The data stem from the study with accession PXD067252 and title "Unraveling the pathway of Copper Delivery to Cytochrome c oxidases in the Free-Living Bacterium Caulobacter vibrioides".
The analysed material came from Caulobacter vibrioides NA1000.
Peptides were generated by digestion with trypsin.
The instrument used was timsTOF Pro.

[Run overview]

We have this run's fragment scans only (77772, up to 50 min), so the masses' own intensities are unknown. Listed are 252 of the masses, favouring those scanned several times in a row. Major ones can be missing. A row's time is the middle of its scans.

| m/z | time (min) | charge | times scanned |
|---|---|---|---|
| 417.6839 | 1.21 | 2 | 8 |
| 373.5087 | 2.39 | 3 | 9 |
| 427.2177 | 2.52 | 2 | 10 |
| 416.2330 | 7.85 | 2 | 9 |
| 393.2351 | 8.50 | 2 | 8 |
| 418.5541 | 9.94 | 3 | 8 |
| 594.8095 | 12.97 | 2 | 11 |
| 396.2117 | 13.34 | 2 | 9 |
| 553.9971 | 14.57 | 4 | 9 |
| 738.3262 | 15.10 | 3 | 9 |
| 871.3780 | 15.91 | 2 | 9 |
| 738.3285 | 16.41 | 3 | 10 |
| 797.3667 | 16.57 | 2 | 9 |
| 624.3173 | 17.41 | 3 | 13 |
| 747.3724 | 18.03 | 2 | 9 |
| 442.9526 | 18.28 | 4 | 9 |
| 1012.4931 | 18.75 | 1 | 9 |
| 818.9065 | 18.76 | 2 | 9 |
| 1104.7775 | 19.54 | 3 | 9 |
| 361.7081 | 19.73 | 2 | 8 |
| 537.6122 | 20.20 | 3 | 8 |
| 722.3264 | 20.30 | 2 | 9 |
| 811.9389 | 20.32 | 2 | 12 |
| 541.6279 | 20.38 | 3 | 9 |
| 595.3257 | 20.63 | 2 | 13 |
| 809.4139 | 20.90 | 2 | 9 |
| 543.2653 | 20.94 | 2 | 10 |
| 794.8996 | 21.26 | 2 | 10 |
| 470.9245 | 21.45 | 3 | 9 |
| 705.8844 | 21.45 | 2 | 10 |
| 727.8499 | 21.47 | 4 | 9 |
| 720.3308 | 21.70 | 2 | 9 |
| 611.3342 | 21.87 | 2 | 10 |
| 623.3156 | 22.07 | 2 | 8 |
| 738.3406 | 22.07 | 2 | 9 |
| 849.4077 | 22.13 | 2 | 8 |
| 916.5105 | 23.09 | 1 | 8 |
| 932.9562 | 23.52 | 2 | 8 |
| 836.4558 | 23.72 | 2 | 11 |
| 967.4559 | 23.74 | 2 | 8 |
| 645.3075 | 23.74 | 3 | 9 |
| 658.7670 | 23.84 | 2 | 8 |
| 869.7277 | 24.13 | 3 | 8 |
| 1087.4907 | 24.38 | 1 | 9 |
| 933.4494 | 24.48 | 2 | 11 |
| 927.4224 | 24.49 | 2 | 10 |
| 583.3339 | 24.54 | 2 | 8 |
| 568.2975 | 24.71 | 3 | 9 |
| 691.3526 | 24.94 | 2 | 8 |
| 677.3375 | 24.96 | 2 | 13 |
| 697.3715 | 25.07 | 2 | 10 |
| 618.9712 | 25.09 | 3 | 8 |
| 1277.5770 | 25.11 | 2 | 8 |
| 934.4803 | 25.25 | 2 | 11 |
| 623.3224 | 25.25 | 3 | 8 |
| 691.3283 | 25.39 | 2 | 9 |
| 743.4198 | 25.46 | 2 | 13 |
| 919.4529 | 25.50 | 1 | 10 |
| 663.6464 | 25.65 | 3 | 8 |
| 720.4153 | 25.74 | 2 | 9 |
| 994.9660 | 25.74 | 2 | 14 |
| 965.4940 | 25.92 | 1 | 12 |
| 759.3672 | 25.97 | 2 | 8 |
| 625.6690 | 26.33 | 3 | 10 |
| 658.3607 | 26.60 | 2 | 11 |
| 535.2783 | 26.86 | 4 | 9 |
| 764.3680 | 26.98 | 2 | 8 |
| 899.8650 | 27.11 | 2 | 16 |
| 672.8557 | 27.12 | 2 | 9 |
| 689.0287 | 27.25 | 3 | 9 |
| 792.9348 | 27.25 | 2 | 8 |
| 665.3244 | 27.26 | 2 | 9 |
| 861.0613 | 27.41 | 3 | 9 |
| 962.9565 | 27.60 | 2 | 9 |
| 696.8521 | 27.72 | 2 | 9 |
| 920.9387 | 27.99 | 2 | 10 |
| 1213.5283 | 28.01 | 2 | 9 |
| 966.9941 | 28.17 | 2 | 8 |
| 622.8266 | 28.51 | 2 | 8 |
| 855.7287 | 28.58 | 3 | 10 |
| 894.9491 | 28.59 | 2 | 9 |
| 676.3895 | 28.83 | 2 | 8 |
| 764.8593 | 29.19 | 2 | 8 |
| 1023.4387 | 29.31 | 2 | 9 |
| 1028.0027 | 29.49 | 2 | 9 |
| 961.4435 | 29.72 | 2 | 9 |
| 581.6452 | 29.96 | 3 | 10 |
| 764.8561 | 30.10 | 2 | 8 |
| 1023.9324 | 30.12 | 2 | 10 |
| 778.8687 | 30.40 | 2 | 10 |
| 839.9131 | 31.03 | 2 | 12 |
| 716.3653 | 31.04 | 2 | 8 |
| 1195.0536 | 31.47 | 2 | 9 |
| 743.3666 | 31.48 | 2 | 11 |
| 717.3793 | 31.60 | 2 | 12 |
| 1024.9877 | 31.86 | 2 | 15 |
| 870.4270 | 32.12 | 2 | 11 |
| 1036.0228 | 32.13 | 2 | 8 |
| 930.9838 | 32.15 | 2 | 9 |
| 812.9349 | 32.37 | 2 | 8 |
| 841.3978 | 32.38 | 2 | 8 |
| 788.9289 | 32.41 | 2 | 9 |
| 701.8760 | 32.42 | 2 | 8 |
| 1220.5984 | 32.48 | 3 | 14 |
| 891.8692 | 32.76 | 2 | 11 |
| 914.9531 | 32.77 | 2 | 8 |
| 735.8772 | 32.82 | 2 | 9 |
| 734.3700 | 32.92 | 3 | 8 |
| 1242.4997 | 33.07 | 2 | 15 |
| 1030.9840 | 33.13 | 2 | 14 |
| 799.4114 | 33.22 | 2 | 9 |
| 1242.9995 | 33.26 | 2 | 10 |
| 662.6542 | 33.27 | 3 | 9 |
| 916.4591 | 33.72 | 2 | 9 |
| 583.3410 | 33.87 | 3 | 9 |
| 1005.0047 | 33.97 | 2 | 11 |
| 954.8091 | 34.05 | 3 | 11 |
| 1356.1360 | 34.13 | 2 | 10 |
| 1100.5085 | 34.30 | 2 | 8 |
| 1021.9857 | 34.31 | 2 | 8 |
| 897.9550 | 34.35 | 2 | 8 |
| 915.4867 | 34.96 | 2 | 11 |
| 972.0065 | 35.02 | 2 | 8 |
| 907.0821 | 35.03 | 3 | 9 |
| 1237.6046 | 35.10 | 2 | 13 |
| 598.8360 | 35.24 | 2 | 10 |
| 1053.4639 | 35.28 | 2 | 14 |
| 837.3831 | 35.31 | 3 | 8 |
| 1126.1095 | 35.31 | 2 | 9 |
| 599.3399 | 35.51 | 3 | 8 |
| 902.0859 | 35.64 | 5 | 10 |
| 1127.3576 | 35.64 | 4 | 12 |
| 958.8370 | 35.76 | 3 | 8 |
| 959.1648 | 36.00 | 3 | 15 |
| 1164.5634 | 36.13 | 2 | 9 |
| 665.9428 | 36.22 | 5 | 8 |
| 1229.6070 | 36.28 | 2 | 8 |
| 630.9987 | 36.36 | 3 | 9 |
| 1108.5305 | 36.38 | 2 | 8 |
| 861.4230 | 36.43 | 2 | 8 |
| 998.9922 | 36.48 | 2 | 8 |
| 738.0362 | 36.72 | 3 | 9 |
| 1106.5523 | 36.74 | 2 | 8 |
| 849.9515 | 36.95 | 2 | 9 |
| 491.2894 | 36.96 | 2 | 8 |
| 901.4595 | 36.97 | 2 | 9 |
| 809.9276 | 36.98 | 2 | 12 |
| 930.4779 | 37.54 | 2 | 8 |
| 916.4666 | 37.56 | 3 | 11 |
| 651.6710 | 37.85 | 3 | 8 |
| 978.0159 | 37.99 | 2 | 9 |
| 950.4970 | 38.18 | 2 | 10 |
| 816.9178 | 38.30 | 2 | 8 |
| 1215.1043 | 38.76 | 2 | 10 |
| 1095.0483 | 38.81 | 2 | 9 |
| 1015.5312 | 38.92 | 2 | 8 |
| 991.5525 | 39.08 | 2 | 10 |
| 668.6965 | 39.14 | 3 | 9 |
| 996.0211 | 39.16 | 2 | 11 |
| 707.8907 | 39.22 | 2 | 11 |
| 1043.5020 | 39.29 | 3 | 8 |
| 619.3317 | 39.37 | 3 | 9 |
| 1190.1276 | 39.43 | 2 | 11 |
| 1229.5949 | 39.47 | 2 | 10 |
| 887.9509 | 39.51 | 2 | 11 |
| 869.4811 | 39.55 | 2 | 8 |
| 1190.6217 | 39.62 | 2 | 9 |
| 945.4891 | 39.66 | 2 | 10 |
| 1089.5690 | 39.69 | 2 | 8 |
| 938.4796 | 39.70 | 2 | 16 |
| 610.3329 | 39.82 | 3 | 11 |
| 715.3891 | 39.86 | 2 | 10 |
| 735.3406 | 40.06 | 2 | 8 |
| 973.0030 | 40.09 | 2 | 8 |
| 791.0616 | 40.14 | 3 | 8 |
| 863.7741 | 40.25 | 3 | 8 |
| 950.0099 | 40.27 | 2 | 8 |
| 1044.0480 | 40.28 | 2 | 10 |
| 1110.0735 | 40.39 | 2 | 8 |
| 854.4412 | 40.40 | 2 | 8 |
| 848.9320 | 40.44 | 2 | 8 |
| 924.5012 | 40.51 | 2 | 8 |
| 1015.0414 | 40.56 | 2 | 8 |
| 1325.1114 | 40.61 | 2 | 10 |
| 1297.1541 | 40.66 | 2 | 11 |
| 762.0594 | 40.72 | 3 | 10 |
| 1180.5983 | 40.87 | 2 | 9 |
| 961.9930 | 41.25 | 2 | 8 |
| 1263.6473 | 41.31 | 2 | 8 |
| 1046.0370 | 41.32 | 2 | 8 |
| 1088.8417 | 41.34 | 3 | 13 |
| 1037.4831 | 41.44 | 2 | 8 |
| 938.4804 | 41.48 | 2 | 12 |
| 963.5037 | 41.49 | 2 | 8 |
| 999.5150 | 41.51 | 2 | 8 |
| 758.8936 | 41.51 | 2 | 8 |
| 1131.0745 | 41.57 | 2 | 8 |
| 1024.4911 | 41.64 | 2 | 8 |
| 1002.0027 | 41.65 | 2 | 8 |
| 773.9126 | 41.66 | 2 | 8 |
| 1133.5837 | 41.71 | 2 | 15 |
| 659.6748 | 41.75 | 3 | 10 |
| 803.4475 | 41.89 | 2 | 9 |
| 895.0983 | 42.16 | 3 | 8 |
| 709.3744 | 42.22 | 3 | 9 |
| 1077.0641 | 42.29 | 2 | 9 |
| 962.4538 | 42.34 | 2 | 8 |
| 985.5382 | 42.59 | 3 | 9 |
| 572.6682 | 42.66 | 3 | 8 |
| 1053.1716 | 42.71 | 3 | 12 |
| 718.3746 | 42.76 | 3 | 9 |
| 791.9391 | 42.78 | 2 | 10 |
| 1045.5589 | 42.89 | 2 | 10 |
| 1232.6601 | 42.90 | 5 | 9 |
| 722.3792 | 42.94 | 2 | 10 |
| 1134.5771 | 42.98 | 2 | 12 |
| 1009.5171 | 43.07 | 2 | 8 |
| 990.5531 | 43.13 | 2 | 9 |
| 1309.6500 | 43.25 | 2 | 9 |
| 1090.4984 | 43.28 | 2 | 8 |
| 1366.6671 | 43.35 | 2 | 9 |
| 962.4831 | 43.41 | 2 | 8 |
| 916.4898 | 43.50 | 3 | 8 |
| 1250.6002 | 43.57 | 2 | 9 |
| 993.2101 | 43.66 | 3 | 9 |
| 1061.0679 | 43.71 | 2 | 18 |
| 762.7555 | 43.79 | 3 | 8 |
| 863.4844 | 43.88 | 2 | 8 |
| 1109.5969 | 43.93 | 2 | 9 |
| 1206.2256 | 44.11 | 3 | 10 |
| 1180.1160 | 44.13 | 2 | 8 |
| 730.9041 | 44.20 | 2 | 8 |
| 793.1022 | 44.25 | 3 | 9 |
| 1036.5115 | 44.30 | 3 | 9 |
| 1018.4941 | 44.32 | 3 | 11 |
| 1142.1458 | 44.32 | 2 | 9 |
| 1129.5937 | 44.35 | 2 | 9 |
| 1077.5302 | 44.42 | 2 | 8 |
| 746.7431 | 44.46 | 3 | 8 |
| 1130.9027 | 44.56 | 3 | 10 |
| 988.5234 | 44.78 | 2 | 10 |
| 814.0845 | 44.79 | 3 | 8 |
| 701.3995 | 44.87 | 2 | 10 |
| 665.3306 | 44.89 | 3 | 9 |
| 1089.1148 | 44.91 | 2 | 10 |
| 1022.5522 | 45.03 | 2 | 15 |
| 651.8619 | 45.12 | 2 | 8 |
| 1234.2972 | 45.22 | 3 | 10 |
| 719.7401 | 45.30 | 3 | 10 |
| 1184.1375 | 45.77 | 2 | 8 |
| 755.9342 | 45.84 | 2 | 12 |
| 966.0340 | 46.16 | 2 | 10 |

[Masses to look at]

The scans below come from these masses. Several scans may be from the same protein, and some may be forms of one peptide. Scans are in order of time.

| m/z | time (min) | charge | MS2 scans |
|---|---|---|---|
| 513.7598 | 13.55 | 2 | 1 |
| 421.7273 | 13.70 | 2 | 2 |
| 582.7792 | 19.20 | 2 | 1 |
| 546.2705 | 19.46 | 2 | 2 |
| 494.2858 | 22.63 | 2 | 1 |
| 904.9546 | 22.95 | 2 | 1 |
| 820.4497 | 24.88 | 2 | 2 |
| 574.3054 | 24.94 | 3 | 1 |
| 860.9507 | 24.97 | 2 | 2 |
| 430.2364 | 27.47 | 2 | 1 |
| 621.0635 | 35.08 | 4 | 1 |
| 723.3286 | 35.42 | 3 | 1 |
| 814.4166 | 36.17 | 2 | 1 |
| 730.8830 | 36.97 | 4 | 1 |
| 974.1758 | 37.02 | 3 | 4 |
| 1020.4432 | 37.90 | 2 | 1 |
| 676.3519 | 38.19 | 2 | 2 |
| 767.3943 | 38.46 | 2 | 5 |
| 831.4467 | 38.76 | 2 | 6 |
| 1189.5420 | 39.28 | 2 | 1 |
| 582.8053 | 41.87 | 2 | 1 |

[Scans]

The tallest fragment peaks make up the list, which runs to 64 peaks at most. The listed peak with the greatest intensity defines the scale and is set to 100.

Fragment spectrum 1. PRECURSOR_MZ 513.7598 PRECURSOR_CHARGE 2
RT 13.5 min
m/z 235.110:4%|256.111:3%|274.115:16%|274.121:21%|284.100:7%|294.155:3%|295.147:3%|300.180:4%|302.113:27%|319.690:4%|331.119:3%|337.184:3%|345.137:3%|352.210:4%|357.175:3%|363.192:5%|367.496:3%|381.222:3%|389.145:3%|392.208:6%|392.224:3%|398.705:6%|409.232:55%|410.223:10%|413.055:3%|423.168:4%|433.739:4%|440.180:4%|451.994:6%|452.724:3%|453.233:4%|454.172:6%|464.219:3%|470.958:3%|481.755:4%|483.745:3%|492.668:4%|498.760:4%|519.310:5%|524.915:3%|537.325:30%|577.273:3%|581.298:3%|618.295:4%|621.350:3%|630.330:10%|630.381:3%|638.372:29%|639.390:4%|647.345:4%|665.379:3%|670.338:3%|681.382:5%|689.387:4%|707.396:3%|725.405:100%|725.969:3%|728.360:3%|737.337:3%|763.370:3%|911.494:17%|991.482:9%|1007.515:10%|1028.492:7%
Peptide: DWSTKPHR [very high]
Protein: Lipoprotein (CCNA_03167, A0A0H3CCJ3)
Fragment ions:
- y6+, 725.405
- y3+, 409.232
- y4+, 537.325
- y5+, 638.372
- b2+, 302.113
- a2+, 274.121
- b2-H2O+, 284.100
- y3-NH3+, 392.208
- y5++, 319.690
- y2-NH3+, 295.147
- y5-NH3+, 621.350
- b3+, 389.145
- y6-H2O+, 707.396

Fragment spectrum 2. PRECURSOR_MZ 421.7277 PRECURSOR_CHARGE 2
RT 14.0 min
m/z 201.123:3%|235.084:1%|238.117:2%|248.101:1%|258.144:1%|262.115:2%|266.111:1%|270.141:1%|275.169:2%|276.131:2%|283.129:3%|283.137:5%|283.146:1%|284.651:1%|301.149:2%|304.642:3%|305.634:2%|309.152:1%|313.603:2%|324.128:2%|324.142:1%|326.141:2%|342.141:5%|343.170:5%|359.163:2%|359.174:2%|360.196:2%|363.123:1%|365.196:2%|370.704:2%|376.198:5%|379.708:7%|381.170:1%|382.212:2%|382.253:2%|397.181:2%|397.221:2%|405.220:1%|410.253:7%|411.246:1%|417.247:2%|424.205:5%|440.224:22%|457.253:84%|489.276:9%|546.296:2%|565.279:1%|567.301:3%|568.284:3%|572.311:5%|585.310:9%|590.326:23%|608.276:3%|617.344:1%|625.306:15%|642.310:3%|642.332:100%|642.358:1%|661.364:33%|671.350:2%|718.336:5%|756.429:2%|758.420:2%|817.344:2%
Peptide: SLGQPNAR [very high]
Protein: Lipoprotein (CCNA_03167, A0A0H3CCJ3)
Fragment ions:
- y6+, 642.332
- y4+, 457.253
- y4-NH3+, 440.224
- y6-NH3+, 625.306
- y5+, 585.310
- y3-NH3+, 343.170
- y5-NH3+, 568.284
- b2+, 201.123
- int GQPN, 397.181
- y3+, 360.196
- b3+, 258.144

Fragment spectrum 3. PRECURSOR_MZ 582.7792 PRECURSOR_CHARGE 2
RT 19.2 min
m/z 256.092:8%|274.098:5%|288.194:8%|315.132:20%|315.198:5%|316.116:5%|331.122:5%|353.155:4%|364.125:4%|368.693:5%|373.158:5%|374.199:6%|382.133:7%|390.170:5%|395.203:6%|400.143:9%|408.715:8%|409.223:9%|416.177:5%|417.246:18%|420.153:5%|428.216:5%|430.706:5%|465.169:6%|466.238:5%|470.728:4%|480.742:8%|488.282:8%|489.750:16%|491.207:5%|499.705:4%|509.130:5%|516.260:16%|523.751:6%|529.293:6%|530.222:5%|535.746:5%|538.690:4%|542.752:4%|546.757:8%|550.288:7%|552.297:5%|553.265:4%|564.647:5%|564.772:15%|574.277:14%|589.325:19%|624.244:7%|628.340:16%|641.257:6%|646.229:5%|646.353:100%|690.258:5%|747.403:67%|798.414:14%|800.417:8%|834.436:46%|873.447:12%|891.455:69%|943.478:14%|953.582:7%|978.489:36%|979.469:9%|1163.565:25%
Peptide: N(+0.98)ASGSTGTAELR [very high]
Protein: Succinate dehydrogenase flavoprotein subunit (CCNA_03642, A0A0H3CCQ9)
Fragment ions:
- y6+, 646.353
- y9+, 891.455
- y7+, 747.403
- y8+, 834.436
- y10+, 978.489
- y5+, 589.325
- y3+, 417.246
- y11-H2O++, 516.260
- y10++, 489.750
- y6-H2O+, 628.340
- y9-H2O+, 873.447
- b5-H2O+, 400.143
- y10-H2O++, 480.742
- b3-H2O+, 256.092
- y4+, 488.282
- y8-H2O++, 408.715
- y7++, 374.199
- b4+, 331.122
- b3+, 274.098

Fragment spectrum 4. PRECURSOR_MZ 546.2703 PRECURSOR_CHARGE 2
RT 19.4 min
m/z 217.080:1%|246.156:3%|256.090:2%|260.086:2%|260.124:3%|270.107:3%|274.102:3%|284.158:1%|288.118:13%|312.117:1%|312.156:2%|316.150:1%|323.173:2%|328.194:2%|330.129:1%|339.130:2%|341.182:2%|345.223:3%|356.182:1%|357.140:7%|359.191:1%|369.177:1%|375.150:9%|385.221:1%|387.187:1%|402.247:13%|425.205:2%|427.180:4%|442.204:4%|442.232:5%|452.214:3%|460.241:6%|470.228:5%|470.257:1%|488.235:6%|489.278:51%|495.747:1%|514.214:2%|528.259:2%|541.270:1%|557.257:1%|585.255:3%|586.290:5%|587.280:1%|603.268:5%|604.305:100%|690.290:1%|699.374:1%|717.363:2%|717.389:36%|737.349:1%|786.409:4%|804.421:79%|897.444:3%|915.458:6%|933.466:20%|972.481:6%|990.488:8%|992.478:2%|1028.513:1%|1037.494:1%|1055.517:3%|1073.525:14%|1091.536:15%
Peptide: TGESLDSGVAR [very high]
Protein: Succinate dehydrogenase flavoprotein subunit (CCNA_03642, A0A0H3CCQ9)
Fragment ions:
- y6+, 604.305
- y8+, 804.421
- y5+, 489.278
- y7+, 717.389
- y9+, 933.466
- prec+, 1091.536
- y4+, 402.247
- b3+, 288.118
- b4+, 375.150
- y10+, 990.488
- b4-H2O+, 357.140
- y10-H2O+, 972.481
- y9-H2O+, 915.458
- b5+, 488.235
- a5+, 460.241
- b5-H2O+, 470.228
- b6+, 603.268
- y6-H2O+, 586.290
- y8-H2O+, 786.409
- b3-H2O+, 270.107
- int GES, 274.102
- b6-H2O+, 585.255
- y2+, 246.156
- y3+, 345.223
- a3+, 260.124
- int DSG, 260.086
- y3-NH3+, 328.194
- y6-NH3+, 587.280
- int ES, 217.080
- y7-H2O+, 699.374
- int GESL, 387.187
- b7+, 690.290
- y4-NH3+, 385.221
- y10++, 495.747
- int SLD, 316.150

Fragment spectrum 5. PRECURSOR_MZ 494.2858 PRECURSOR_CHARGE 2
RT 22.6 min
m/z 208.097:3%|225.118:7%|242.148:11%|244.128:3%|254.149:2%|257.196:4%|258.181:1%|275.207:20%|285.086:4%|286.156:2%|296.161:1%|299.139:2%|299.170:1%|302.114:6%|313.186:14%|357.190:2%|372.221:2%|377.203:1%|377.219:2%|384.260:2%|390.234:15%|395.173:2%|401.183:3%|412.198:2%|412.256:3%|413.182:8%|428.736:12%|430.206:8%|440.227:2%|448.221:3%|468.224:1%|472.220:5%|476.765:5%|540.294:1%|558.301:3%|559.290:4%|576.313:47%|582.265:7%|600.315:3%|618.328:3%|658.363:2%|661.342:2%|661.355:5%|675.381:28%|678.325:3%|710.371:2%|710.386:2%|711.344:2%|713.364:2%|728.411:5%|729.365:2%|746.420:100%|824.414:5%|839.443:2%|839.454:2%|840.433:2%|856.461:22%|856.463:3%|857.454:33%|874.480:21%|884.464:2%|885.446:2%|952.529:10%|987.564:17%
Peptide: LQAVWDKK [very high]
Protein: Succinate dehydrogenase flavoprotein subunit (CCNA_03642, A0A0H3CCQ9)
Fragment ions:
- y6+, 746.420
- y4+, 576.313
- y7-NH3+, 857.454
- y5+, 675.381
- y7+, 874.480
- y2+, 275.207
- prec+, 987.564
- y3+, 390.234
- b3+, 313.186
- y7-H2O++, 428.736
- b2+, 242.148
- int WDK, 430.206
- int WD, 302.114
- y6-H2O+, 728.411
- int AVWD, 472.220
- y4-NH3+, 559.290
- y2-H2O+, 257.196
- y7-H2O+, 856.463
- int VWD, 401.183
- b4+, 412.256
- int DK, 244.128
- y4-H2O+, 558.301
- a4+, 384.260
- y3-H2O+, 372.221
- int AVW, 357.190
- int VW, 286.156
- y5-NH3+, 658.363
- b6+, 713.364
- y2-NH3+, 258.181
- int QAV, 299.170
- b3-NH3+, 296.161

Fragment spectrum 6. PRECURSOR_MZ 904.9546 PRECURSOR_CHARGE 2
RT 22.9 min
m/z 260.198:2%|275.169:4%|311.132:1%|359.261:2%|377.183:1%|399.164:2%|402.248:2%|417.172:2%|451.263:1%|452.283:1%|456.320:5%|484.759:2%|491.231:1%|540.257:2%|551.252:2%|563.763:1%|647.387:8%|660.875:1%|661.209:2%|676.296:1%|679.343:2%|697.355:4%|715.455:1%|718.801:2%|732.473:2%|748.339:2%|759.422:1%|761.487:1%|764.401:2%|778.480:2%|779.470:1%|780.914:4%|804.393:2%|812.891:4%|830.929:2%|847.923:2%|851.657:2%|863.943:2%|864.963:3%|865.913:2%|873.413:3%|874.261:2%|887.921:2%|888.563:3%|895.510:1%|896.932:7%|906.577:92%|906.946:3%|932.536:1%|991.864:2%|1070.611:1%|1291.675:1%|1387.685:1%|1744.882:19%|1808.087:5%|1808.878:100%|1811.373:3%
Peptide: NASGSTGTAELRLEM(+15.99)QK [high]
Protein: Succinate dehydrogenase flavoprotein subunit (CCNA_03642, A0A0H3CCQ9)
Fragment ions:
- prec+, 1808.878
- y2+, 275.169
- b5+, 417.172
- b5-H2O+, 399.164
- y16++, 847.923
- y4+, 551.252
- b14+, 1387.685
- b8+, 676.296
- y11+, 1291.675

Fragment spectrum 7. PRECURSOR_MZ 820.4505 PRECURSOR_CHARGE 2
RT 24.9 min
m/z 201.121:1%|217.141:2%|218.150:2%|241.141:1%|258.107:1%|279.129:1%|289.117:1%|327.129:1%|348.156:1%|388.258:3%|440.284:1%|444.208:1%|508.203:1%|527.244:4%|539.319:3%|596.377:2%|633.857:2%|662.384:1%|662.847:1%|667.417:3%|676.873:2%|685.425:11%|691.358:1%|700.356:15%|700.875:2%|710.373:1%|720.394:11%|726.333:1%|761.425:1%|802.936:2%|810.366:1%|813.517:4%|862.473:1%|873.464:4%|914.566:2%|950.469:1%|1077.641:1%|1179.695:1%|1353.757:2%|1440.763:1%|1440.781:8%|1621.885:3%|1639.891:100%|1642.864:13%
Peptide: TVSSSTYTKPSLAVAK [very high]
Protein: Uncharacterized protein (CCNA_01025, A0A0H3C5A8)
Fragment ions:
- prec+, 1639.891
- y7+, 685.425
- y14++, 720.394
- y8+, 813.517
- y10++, 539.319
- y4+, 388.258
- y7-H2O+, 667.417
- y9+, 914.566
- y13++, 676.873
- y2+, 218.150
- b5-H2O+, 444.208
- y15-NH3++, 761.425
- y10+, 1077.641
- b2+, 201.121
- b7+, 726.333

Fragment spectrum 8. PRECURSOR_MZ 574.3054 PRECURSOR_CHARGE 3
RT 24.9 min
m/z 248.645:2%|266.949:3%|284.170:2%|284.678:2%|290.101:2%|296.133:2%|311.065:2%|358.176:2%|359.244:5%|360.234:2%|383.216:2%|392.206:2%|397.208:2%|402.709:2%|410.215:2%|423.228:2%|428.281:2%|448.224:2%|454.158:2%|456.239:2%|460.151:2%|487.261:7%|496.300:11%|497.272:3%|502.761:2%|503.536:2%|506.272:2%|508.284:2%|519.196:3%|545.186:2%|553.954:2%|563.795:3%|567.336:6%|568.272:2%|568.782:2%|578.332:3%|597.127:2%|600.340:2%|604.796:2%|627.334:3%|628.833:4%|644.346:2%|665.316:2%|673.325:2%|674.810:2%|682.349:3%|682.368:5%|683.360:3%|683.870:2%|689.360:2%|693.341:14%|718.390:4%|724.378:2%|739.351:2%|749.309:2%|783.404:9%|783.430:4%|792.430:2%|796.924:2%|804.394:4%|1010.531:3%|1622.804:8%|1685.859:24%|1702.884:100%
Peptide: QPELKDVQTDAHLAR [very high]
Protein: Succinate dehydrogenase flavoprotein subunit (CCNA_03642, A0A0H3CCQ9)
Fragment ions:
- y4+, 496.300
- y7+, 783.404
- y5+, 567.336
- y3+, 359.244
- y6+, 682.368
- y11++, 627.334
- y9+, 1010.531
- b5-H2O+, 578.332
- b11-NH3++, 604.796
- b7-H2O+, 792.430
- y8++, 456.239
- b10-H2O++, 568.782
- y7++, 392.206
- b7-NH3++, 397.208
- y12++, 683.870
- y5++, 284.170
- b12-NH3++, 673.325
- y14++, 796.924

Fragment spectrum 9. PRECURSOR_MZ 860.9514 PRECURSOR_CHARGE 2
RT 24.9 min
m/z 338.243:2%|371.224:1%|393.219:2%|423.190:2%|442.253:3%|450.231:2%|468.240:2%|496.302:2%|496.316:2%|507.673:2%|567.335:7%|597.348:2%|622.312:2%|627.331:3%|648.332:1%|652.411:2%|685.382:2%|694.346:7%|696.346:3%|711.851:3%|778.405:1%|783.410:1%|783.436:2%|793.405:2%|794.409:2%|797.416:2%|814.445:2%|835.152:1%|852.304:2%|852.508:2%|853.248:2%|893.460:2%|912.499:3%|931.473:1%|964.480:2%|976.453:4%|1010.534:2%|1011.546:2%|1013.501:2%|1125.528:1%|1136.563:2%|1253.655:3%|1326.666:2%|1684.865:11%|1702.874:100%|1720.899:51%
The same neutral mass as scan 8, at another charge and at about the same time. Recurring here: scan 8's y4+, y5+, y7+, y9+ and y11++.
Peptide: QPELKDVQTDAHLAR [high]
Protein: Succinate dehydrogenase flavoprotein subunit (CCNA_03642, A0A0H3CCQ9)
Fragment ions:
- prec+, 1720.899
- y5+, 567.335
- b6-NH3+, 694.346
- y11++, 627.331
- y11+, 1253.655
- b10-H2O+, 1136.563
- y4+, 496.302
- y8-H2O+, 893.460
- b4+, 468.240
- b7-NH3+, 793.405
- b4-H2O+, 450.231
- y9+, 1010.534
- y9+ M+1, 1011.546
- y7+, 783.410

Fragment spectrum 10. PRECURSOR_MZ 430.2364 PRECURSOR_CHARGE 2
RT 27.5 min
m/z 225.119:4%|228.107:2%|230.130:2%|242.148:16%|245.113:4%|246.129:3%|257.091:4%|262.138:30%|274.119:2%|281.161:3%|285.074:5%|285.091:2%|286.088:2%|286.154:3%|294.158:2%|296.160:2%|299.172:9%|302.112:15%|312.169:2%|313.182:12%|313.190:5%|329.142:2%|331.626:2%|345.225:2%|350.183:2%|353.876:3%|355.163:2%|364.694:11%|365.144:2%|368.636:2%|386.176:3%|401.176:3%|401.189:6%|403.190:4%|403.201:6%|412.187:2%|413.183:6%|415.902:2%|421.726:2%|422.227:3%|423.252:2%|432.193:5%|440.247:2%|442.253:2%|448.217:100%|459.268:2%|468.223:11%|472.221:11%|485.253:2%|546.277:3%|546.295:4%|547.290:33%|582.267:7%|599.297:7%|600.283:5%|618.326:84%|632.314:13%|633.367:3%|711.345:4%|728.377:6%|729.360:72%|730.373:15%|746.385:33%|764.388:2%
Relative to scan 5, the neutral mass is about 128.10 Da lighter. The peaks in common include that scan's b2+ and b3+. Shifted by that mass: scan 5's y3+ to 262.138 (y2+ here), y4+ to 448.217 (y3+ here), y5+ to 547.290 (y4+ here), y6+ to 618.326 (y5+ here), y7+ to 746.385 (y6+ here).
Peptide: LQAVWDK [very high]
Protein: Succinate dehydrogenase flavoprotein subunit (CCNA_03642, A0A0H3CCQ9)
Fragment ions:
- y3+, 448.217
- y5+, 618.326
- y6-NH3+, 729.360
- y4+, 547.290
- y6+, 746.385
- y2+, 262.138
- b2+, 242.148
- int WD, 302.112
- int AVWD, 472.221
- y6-H2O++, 364.694
- int QAV, 299.172
- y6-H2O+, 728.377
- b3+, 313.190
- y2-NH3+, 245.113
- int VW, 286.154
- int WD-CO, 274.119
- b3-NH3+, 296.160
- int QAVW, 485.253
- prec-NH3++, 421.726

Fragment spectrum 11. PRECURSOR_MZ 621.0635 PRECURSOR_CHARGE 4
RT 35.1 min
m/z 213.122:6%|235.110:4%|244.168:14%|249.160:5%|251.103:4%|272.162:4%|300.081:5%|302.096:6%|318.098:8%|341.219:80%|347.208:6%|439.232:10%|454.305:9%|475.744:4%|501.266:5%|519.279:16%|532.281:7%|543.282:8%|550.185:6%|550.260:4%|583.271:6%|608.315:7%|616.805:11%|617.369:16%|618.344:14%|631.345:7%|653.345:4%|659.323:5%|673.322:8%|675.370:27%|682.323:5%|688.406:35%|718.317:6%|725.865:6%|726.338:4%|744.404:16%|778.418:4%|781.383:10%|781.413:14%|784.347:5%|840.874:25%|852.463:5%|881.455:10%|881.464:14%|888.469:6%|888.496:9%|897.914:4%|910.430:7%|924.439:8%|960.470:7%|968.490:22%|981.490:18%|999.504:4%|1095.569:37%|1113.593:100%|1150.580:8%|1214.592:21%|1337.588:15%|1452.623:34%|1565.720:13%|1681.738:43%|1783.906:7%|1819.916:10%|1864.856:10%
Peptide: IDYRPVHSYTMSDDIAYIPPK [high]
Protein: Succinate dehydrogenase flavoprotein subunit (CCNA_03642, A0A0H3CCQ9)
Fragment ions:
- y3+, 341.219
- y6+, 688.406
- b14++, 840.874
- b8+, 968.490
- b10-H2O+, 1214.592
- b6+, 744.404
- y5+, 617.369
- y2+, 244.168
- b7+, 881.464
- b13+, 1565.720
- b10++, 616.805
- b16+, 1864.856
- y4+, 454.305
- b11-H2O++, 673.322
- y16-NH3++, 910.430
- b11++, 682.323
- b8-H2O++, 475.744

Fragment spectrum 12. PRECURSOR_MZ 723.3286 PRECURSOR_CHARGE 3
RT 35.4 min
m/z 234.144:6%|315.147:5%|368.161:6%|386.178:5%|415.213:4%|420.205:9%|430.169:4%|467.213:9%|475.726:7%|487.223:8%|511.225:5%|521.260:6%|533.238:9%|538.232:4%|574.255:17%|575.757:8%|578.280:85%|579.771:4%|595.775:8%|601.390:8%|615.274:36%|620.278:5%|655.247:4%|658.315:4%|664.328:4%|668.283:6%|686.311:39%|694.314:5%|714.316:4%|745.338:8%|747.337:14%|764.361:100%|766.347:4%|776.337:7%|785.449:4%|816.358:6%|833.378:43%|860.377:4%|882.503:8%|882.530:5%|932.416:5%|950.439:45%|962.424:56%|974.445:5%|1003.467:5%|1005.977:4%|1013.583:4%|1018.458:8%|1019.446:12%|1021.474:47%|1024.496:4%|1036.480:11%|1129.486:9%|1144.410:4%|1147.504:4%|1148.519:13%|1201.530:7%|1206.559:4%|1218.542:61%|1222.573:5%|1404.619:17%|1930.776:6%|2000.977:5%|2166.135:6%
Peptide: KGDDAQAFEGQAWWGTDASK [very high]
Protein: Copper resistance protein B (CCNA_01016, A0A0H3C699)
Fragment ions:
- y7+, 764.361
- y6+, 578.280
- b12+, 1218.542
- b9+, 962.424
- y9+, 1021.474
- y8+, 950.439
- b8+, 833.378
- b7+, 686.311
- b6+, 615.274
- b11++, 574.255
- b13+, 1404.619
- y7-NH3+, 747.337
- b10+, 1019.446
- y4+, 420.205
- b11-H2O+, 1129.486
- y8-NH3++, 467.213
- y8++, 475.726
- b8-NH3+, 816.358
- y2+, 234.144
- y5+, 521.260
- y9-H2O+, 1003.467
- y11+, 1206.559
- a7+, 658.315
- b11+, 1147.504

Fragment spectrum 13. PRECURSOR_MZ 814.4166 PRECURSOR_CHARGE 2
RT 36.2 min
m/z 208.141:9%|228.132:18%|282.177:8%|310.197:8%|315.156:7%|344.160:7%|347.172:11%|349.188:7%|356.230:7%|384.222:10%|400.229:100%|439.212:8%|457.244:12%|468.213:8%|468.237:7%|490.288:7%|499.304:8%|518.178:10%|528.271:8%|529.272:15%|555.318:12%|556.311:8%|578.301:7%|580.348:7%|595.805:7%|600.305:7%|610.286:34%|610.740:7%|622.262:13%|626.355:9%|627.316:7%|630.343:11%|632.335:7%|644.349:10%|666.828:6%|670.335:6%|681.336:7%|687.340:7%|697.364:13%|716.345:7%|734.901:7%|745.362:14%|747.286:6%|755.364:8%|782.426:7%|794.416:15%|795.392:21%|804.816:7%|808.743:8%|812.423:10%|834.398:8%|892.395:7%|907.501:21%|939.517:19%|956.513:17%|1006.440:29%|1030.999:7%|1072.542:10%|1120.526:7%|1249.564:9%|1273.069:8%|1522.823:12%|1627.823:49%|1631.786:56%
Peptide: FQAQM(+15.99)VILATGGYGR [high]
Protein: Succinate dehydrogenase flavoprotein subunit (CCNA_03642, A0A0H3CCQ9)
Fragment ions:
- prec+, 1627.823
- y6+, 610.286
- y9+, 907.501
- y8+, 794.416
- b5+, 622.262
- b3+, 347.172
- y7+, 681.336
- y12-H2O++, 632.335

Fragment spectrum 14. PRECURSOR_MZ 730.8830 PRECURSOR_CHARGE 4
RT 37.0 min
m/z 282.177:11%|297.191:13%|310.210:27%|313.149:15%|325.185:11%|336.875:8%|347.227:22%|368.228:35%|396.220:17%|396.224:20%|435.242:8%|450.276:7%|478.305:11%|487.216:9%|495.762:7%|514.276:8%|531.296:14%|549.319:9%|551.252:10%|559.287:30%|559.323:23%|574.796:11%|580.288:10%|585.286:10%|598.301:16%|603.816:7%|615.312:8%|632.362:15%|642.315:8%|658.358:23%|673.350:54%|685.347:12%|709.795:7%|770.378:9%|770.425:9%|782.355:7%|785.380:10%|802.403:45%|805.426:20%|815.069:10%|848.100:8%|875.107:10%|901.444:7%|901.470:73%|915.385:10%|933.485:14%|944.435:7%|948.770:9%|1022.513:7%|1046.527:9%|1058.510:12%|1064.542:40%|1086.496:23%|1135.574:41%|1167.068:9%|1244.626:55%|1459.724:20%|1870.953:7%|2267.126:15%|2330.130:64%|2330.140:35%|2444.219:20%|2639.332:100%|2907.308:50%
Peptide: APIPVLPTVHYNM(+15.99)GGIPTNYHGEVVTK [high]
Protein: Succinate dehydrogenase flavoprotein subunit (CCNA_03642, A0A0H3CCQ9)
Fragment ions:
- y24+, 2639.332
- y21+, 2330.130
- y11+, 1244.626
- int IPV, 310.210
- y3+, 347.227
- int PTVHY, 598.301
- y6+, 632.362
- int PTN, 313.149
- b5+, 478.305
- b3+, 282.177
- y22+++, 815.069
- y9+, 1046.527
- y23+++, 848.100
Probably co-isolated: GGPLAYVQDGDVIR/2 at m/z 730.38, with b4+ 325.185, b5+ 396.224, b6+ 559.287, y5+ 559.323, b7+ 658.358, y7+ 802.403, b9+ 901.444, y8+ 901.470, y9+ 1064.542, y10+ 1135.574

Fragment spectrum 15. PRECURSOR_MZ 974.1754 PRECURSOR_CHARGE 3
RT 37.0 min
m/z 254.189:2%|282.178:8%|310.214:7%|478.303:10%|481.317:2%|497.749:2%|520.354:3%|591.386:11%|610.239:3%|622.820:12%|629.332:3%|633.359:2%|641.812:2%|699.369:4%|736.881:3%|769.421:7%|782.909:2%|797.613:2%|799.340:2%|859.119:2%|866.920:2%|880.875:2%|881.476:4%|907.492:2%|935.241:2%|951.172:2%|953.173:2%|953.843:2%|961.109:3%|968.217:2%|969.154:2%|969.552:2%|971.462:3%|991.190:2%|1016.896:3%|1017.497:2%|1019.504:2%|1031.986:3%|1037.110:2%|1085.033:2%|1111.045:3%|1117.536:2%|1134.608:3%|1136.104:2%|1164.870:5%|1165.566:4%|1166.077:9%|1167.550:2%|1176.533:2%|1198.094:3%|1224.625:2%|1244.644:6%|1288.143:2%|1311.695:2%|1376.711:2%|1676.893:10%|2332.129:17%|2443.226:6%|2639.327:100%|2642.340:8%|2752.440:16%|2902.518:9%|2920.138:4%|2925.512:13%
Same neutral mass as scan 14, at another charge and at about the same time. The peaks in common include scan 14's b3+, b5+ and y24+.
Peptide: APIPVLPTVHYNM(+15.99)GGIPTNYHGEVVTK [high]
Protein: Succinate dehydrogenase flavoprotein subunit (CCNA_03642, A0A0H3CCQ9)
Fragment ions:
- y24+, 2639.327
- y11++, 622.820
- b6+, 591.386
- b5+, 478.303
- b16+, 1676.893
- y21++ M+1, 1166.077
- b3+, 282.178
- y7+, 769.421
- int IPV, 310.214
- y22+, 2443.226
- y21++, 1165.566
- int PIPVL, 520.354
- y16++, 866.920
- a3+, 254.189
- y25++, 1376.711

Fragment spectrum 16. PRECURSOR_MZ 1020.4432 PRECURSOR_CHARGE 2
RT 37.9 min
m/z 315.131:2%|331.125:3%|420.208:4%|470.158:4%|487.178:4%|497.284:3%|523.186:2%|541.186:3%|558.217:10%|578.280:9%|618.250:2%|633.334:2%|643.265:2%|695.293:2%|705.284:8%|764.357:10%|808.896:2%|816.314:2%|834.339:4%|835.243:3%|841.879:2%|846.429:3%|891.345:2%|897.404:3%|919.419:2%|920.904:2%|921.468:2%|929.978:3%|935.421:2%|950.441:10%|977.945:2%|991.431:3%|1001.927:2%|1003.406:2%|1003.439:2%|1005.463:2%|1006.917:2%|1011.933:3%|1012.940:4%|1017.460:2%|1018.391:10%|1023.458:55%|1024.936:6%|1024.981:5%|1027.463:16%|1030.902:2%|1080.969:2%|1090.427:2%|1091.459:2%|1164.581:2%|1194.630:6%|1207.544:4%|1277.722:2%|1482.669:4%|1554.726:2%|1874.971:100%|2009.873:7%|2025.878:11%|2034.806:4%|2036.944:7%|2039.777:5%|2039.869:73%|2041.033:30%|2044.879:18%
Relative to scan 12, the neutral mass is about 128.09 Da lighter. Recurring here: scan 12's y4+, y6+, y7+ and y8+. Shifted by that mass: that scan's b6+ to 487.178 (b5+ here), b7+ to 558.217 (b6+ here), b8+ to 705.284 (b7+ here), b9+ to 834.339 (b8+ here), b10+ to 891.345 (b9+ here).
Peptide: GDDAQAFEGQAWWGTDASK [very high]
Protein: Copper resistance protein B (CCNA_01016, A0A0H3C699)
Fragment ions:
- prec+, 2039.869
- y8+, 950.441
- b6+, 558.217
- y7+, 764.357
- y6+, 578.280
- b7+, 705.284
- b8+, 834.339
- y4+, 420.208
- b5-NH3+, 470.158
- b5+, 487.178
- y13+, 1482.669
- b6-NH3+, 541.186
- prec-NH3++, 1011.933
- b11+, 1090.427
- b8-H2O+, 816.314
- b9+, 891.345

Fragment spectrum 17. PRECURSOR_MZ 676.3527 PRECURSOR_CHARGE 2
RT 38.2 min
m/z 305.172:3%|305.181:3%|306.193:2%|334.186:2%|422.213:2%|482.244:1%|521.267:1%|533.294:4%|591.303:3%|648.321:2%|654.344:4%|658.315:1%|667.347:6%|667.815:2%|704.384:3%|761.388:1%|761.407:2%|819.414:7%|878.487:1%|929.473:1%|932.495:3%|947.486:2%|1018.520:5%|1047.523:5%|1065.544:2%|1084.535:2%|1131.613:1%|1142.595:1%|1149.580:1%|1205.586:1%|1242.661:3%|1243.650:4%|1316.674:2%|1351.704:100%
Peptide: HT(-18.01)LAWLDLDTGK [high]
Protein: Succinate dehydrogenase flavoprotein subunit (CCNA_03642, A0A0H3CCQ9)
Fragment ions:
- prec+, 1351.704
- b7+, 819.414
- prec-H2O++, 667.347
- b9+, 1047.523
- y9+, 1018.520
- y5+, 533.294
- b5+, 591.303
- b8+, 932.495
- y3+, 305.181
- b6+, 704.384
- y6+, 648.321
- y8+, 947.486
- b3+, 334.186
- a3+, 306.193
- y7+, 761.407
- y10+, 1131.613
- b11+, 1205.586
- y8-H2O+, 929.473

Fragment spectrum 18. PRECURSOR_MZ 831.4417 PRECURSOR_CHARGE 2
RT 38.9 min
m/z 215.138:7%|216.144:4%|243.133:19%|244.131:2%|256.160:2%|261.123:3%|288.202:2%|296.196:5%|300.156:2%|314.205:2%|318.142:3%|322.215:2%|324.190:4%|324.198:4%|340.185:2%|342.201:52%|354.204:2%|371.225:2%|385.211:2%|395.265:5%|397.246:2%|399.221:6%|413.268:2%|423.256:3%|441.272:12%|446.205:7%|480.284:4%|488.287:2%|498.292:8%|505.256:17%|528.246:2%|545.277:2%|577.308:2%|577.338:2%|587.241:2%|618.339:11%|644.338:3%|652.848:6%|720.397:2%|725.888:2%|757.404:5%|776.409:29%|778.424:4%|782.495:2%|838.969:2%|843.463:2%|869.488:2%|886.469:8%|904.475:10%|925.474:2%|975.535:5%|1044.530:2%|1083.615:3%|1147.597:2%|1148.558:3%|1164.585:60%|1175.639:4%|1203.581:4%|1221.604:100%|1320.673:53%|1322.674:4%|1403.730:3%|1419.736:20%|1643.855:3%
Peptide: ELVVGPYQGTLGC(+57.02)LR [very high]
Protein: GAF domain-containing protein (CCNA_02362, A0A0H3CA94)
Fragment ions:
- y11+, 1221.604
- y10+, 1164.585
- y12+, 1320.673
- b3+, 342.201
- y7+, 776.409
- y13+, 1419.736
- b2+, 243.133
- y4+, 505.256
- b4+, 441.272
- y5+, 618.339
- y8+, 904.475
- b5+, 498.292
- b8+, 886.469
- a2+, 215.138
- int GPYQ, 446.205
- b5-H2O+, 480.284
- b3-H2O+, 324.190
- y11-H2O+, 1203.581
- b4-H2O+, 423.256
- int PY, 261.123
- b9-H2O+, 925.474
- a3+, 314.205
- b6-H2O+, 577.338
- b10+, 1044.530
- y2+, 288.202

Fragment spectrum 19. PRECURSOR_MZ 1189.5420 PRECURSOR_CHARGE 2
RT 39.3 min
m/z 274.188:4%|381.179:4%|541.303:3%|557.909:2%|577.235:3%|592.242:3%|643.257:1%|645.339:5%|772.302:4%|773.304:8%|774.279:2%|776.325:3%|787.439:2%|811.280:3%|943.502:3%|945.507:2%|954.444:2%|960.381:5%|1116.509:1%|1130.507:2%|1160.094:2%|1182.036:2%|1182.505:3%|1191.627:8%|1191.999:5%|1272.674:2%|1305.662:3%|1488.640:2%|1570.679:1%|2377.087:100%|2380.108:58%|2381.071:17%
Peptide: MQFDSYSTGGDVFAQVNEQVR [high]
Protein: Uncharacterized protein (CCNA_01025, A0A0H3C5A8)
Fragment ions:
- y5+, 645.339
- b8+, 960.381
- y2+, 274.188
- b6+, 772.302
- y8+, 943.502

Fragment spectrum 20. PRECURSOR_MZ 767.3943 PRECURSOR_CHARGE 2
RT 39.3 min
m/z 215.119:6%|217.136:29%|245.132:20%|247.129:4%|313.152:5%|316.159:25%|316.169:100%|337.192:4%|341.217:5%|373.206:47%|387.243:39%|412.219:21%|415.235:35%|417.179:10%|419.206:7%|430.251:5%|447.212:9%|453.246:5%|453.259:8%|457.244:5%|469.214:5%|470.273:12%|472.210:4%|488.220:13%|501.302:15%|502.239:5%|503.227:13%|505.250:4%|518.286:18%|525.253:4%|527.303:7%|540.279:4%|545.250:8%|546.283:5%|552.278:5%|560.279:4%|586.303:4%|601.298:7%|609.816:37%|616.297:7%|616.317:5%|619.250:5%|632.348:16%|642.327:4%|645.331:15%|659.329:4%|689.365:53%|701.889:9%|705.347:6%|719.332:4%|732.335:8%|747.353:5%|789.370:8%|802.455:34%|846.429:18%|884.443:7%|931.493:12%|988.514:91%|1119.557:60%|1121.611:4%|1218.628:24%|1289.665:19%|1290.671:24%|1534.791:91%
Peptide: unidentified

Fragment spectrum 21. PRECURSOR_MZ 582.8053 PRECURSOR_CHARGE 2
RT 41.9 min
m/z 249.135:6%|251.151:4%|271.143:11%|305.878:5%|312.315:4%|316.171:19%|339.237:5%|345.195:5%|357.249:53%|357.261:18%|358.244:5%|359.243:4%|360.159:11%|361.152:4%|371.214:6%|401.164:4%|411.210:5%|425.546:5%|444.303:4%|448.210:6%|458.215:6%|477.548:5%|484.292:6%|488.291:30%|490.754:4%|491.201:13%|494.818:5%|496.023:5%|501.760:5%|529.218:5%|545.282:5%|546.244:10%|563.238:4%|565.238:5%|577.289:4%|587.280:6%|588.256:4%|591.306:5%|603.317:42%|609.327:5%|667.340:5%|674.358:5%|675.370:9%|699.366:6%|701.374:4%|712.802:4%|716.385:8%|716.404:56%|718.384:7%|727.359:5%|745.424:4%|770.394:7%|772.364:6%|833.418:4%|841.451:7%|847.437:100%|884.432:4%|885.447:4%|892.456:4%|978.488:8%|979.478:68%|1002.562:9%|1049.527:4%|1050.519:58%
Peptide: none found
Some peaks fit a peptide that may have been co-isolated: IAMMLDMPLK/2 at m/z 581.80, with b3+ 316.171, y3+ 357.249, y4+ 488.291, y5+ 603.317, y6+ 716.404, y7+ 847.437, y8+ 978.488

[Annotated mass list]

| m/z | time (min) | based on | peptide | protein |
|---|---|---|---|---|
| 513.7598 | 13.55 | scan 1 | DWSTKPHR | Lipoprotein (A0A0H3CCJ3) |
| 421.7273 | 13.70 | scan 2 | SLGQPNAR | Lipoprotein (A0A0H3CCJ3) |
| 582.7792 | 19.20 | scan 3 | N(+0.98)ASGSTGTAELR | Succinate dehydrogenase flavoprotein subunit (A0A0H3CCQ9) |
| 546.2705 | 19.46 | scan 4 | TGESLDSGVAR | Succinate dehydrogenase flavoprotein subunit (A0A0H3CCQ9) |
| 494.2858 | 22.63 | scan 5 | LQAVWDKK | Succinate dehydrogenase flavoprotein subunit (A0A0H3CCQ9) |
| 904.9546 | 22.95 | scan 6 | NASGSTGTAELRLEM(+15.99)QK | Succinate dehydrogenase flavoprotein subunit (A0A0H3CCQ9) |
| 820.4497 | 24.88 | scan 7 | TVSSSTYTKPSLAVAK | Uncharacterized protein (A0A0H3C5A8) |
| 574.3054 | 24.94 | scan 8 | QPELKDVQTDAHLAR | Succinate dehydrogenase flavoprotein subunit (A0A0H3CCQ9) |
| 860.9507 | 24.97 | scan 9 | QPELKDVQTDAHLAR | Succinate dehydrogenase flavoprotein subunit (A0A0H3CCQ9) |
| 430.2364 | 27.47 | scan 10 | LQAVWDK | Succinate dehydrogenase flavoprotein subunit (A0A0H3CCQ9) |
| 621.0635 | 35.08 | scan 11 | IDYRPVHSYTMSDDIAYIPPK | Succinate dehydrogenase flavoprotein subunit (A0A0H3CCQ9) |
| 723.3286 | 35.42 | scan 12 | KGDDAQAFEGQAWWGTDASK | Copper resistance protein B (A0A0H3C699) |
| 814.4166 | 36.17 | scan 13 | FQAQM(+15.99)VILATGGYGR | Succinate dehydrogenase flavoprotein subunit (A0A0H3CCQ9) |
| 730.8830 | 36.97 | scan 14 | APIPVLPTVHYNM(+15.99)GGIPTNYHGEVVTK | Succinate dehydrogenase flavoprotein subunit (A0A0H3CCQ9) |
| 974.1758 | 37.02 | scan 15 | APIPVLPTVHYNM(+15.99)GGIPTNYHGEVVTK | Succinate dehydrogenase flavoprotein subunit (A0A0H3CCQ9) |
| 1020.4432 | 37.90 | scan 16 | GDDAQAFEGQAWWGTDASK | Copper resistance protein B (A0A0H3C699) |
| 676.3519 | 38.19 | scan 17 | HT(-18.01)LAWLDLDTGK | Succinate dehydrogenase flavoprotein subunit (A0A0H3CCQ9) |
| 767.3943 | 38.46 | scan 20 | unknown | - |
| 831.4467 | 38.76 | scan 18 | ELVVGPYQGTLGC(+57.02)LR | GAF domain-containing protein (A0A0H3CA94) |
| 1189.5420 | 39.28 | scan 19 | MQFDSYSTGGDVFAQVNEQVR | Uncharacterized protein (A0A0H3C5A8) |
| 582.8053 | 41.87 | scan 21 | unknown | - |

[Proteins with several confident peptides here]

- Scans 1 and 2: 2 peptides of Lipoprotein (CCNA_03167, A0A0H3CCJ3). These scans cover residues 77-84 and 189-196 of its 284 residues.
- Scans 3, 4, 5, 6, 8, 9, 10, 11, 13, 14, 15 and 17: 10 peptides of Succinate dehydrogenase flavoprotein subunit (CCNA_03642, A0A0H3CCQ9). These scans cover residues 195-209, 346-372, 430-444, 450-466, 477-495, 557-568 and 571-591 of its 595 residues.
- Scans 7 and 19: 2 peptides of Uncharacterized protein (CCNA_01025, A0A0H3C5A8). These scans cover residues 2-22 and 74-89 of its 207 residues.
- Scans 12 and 16: 2 peptides of Copper resistance protein B (CCNA_01016, A0A0H3C699). These scans cover residues 124-143 of its 302 residues.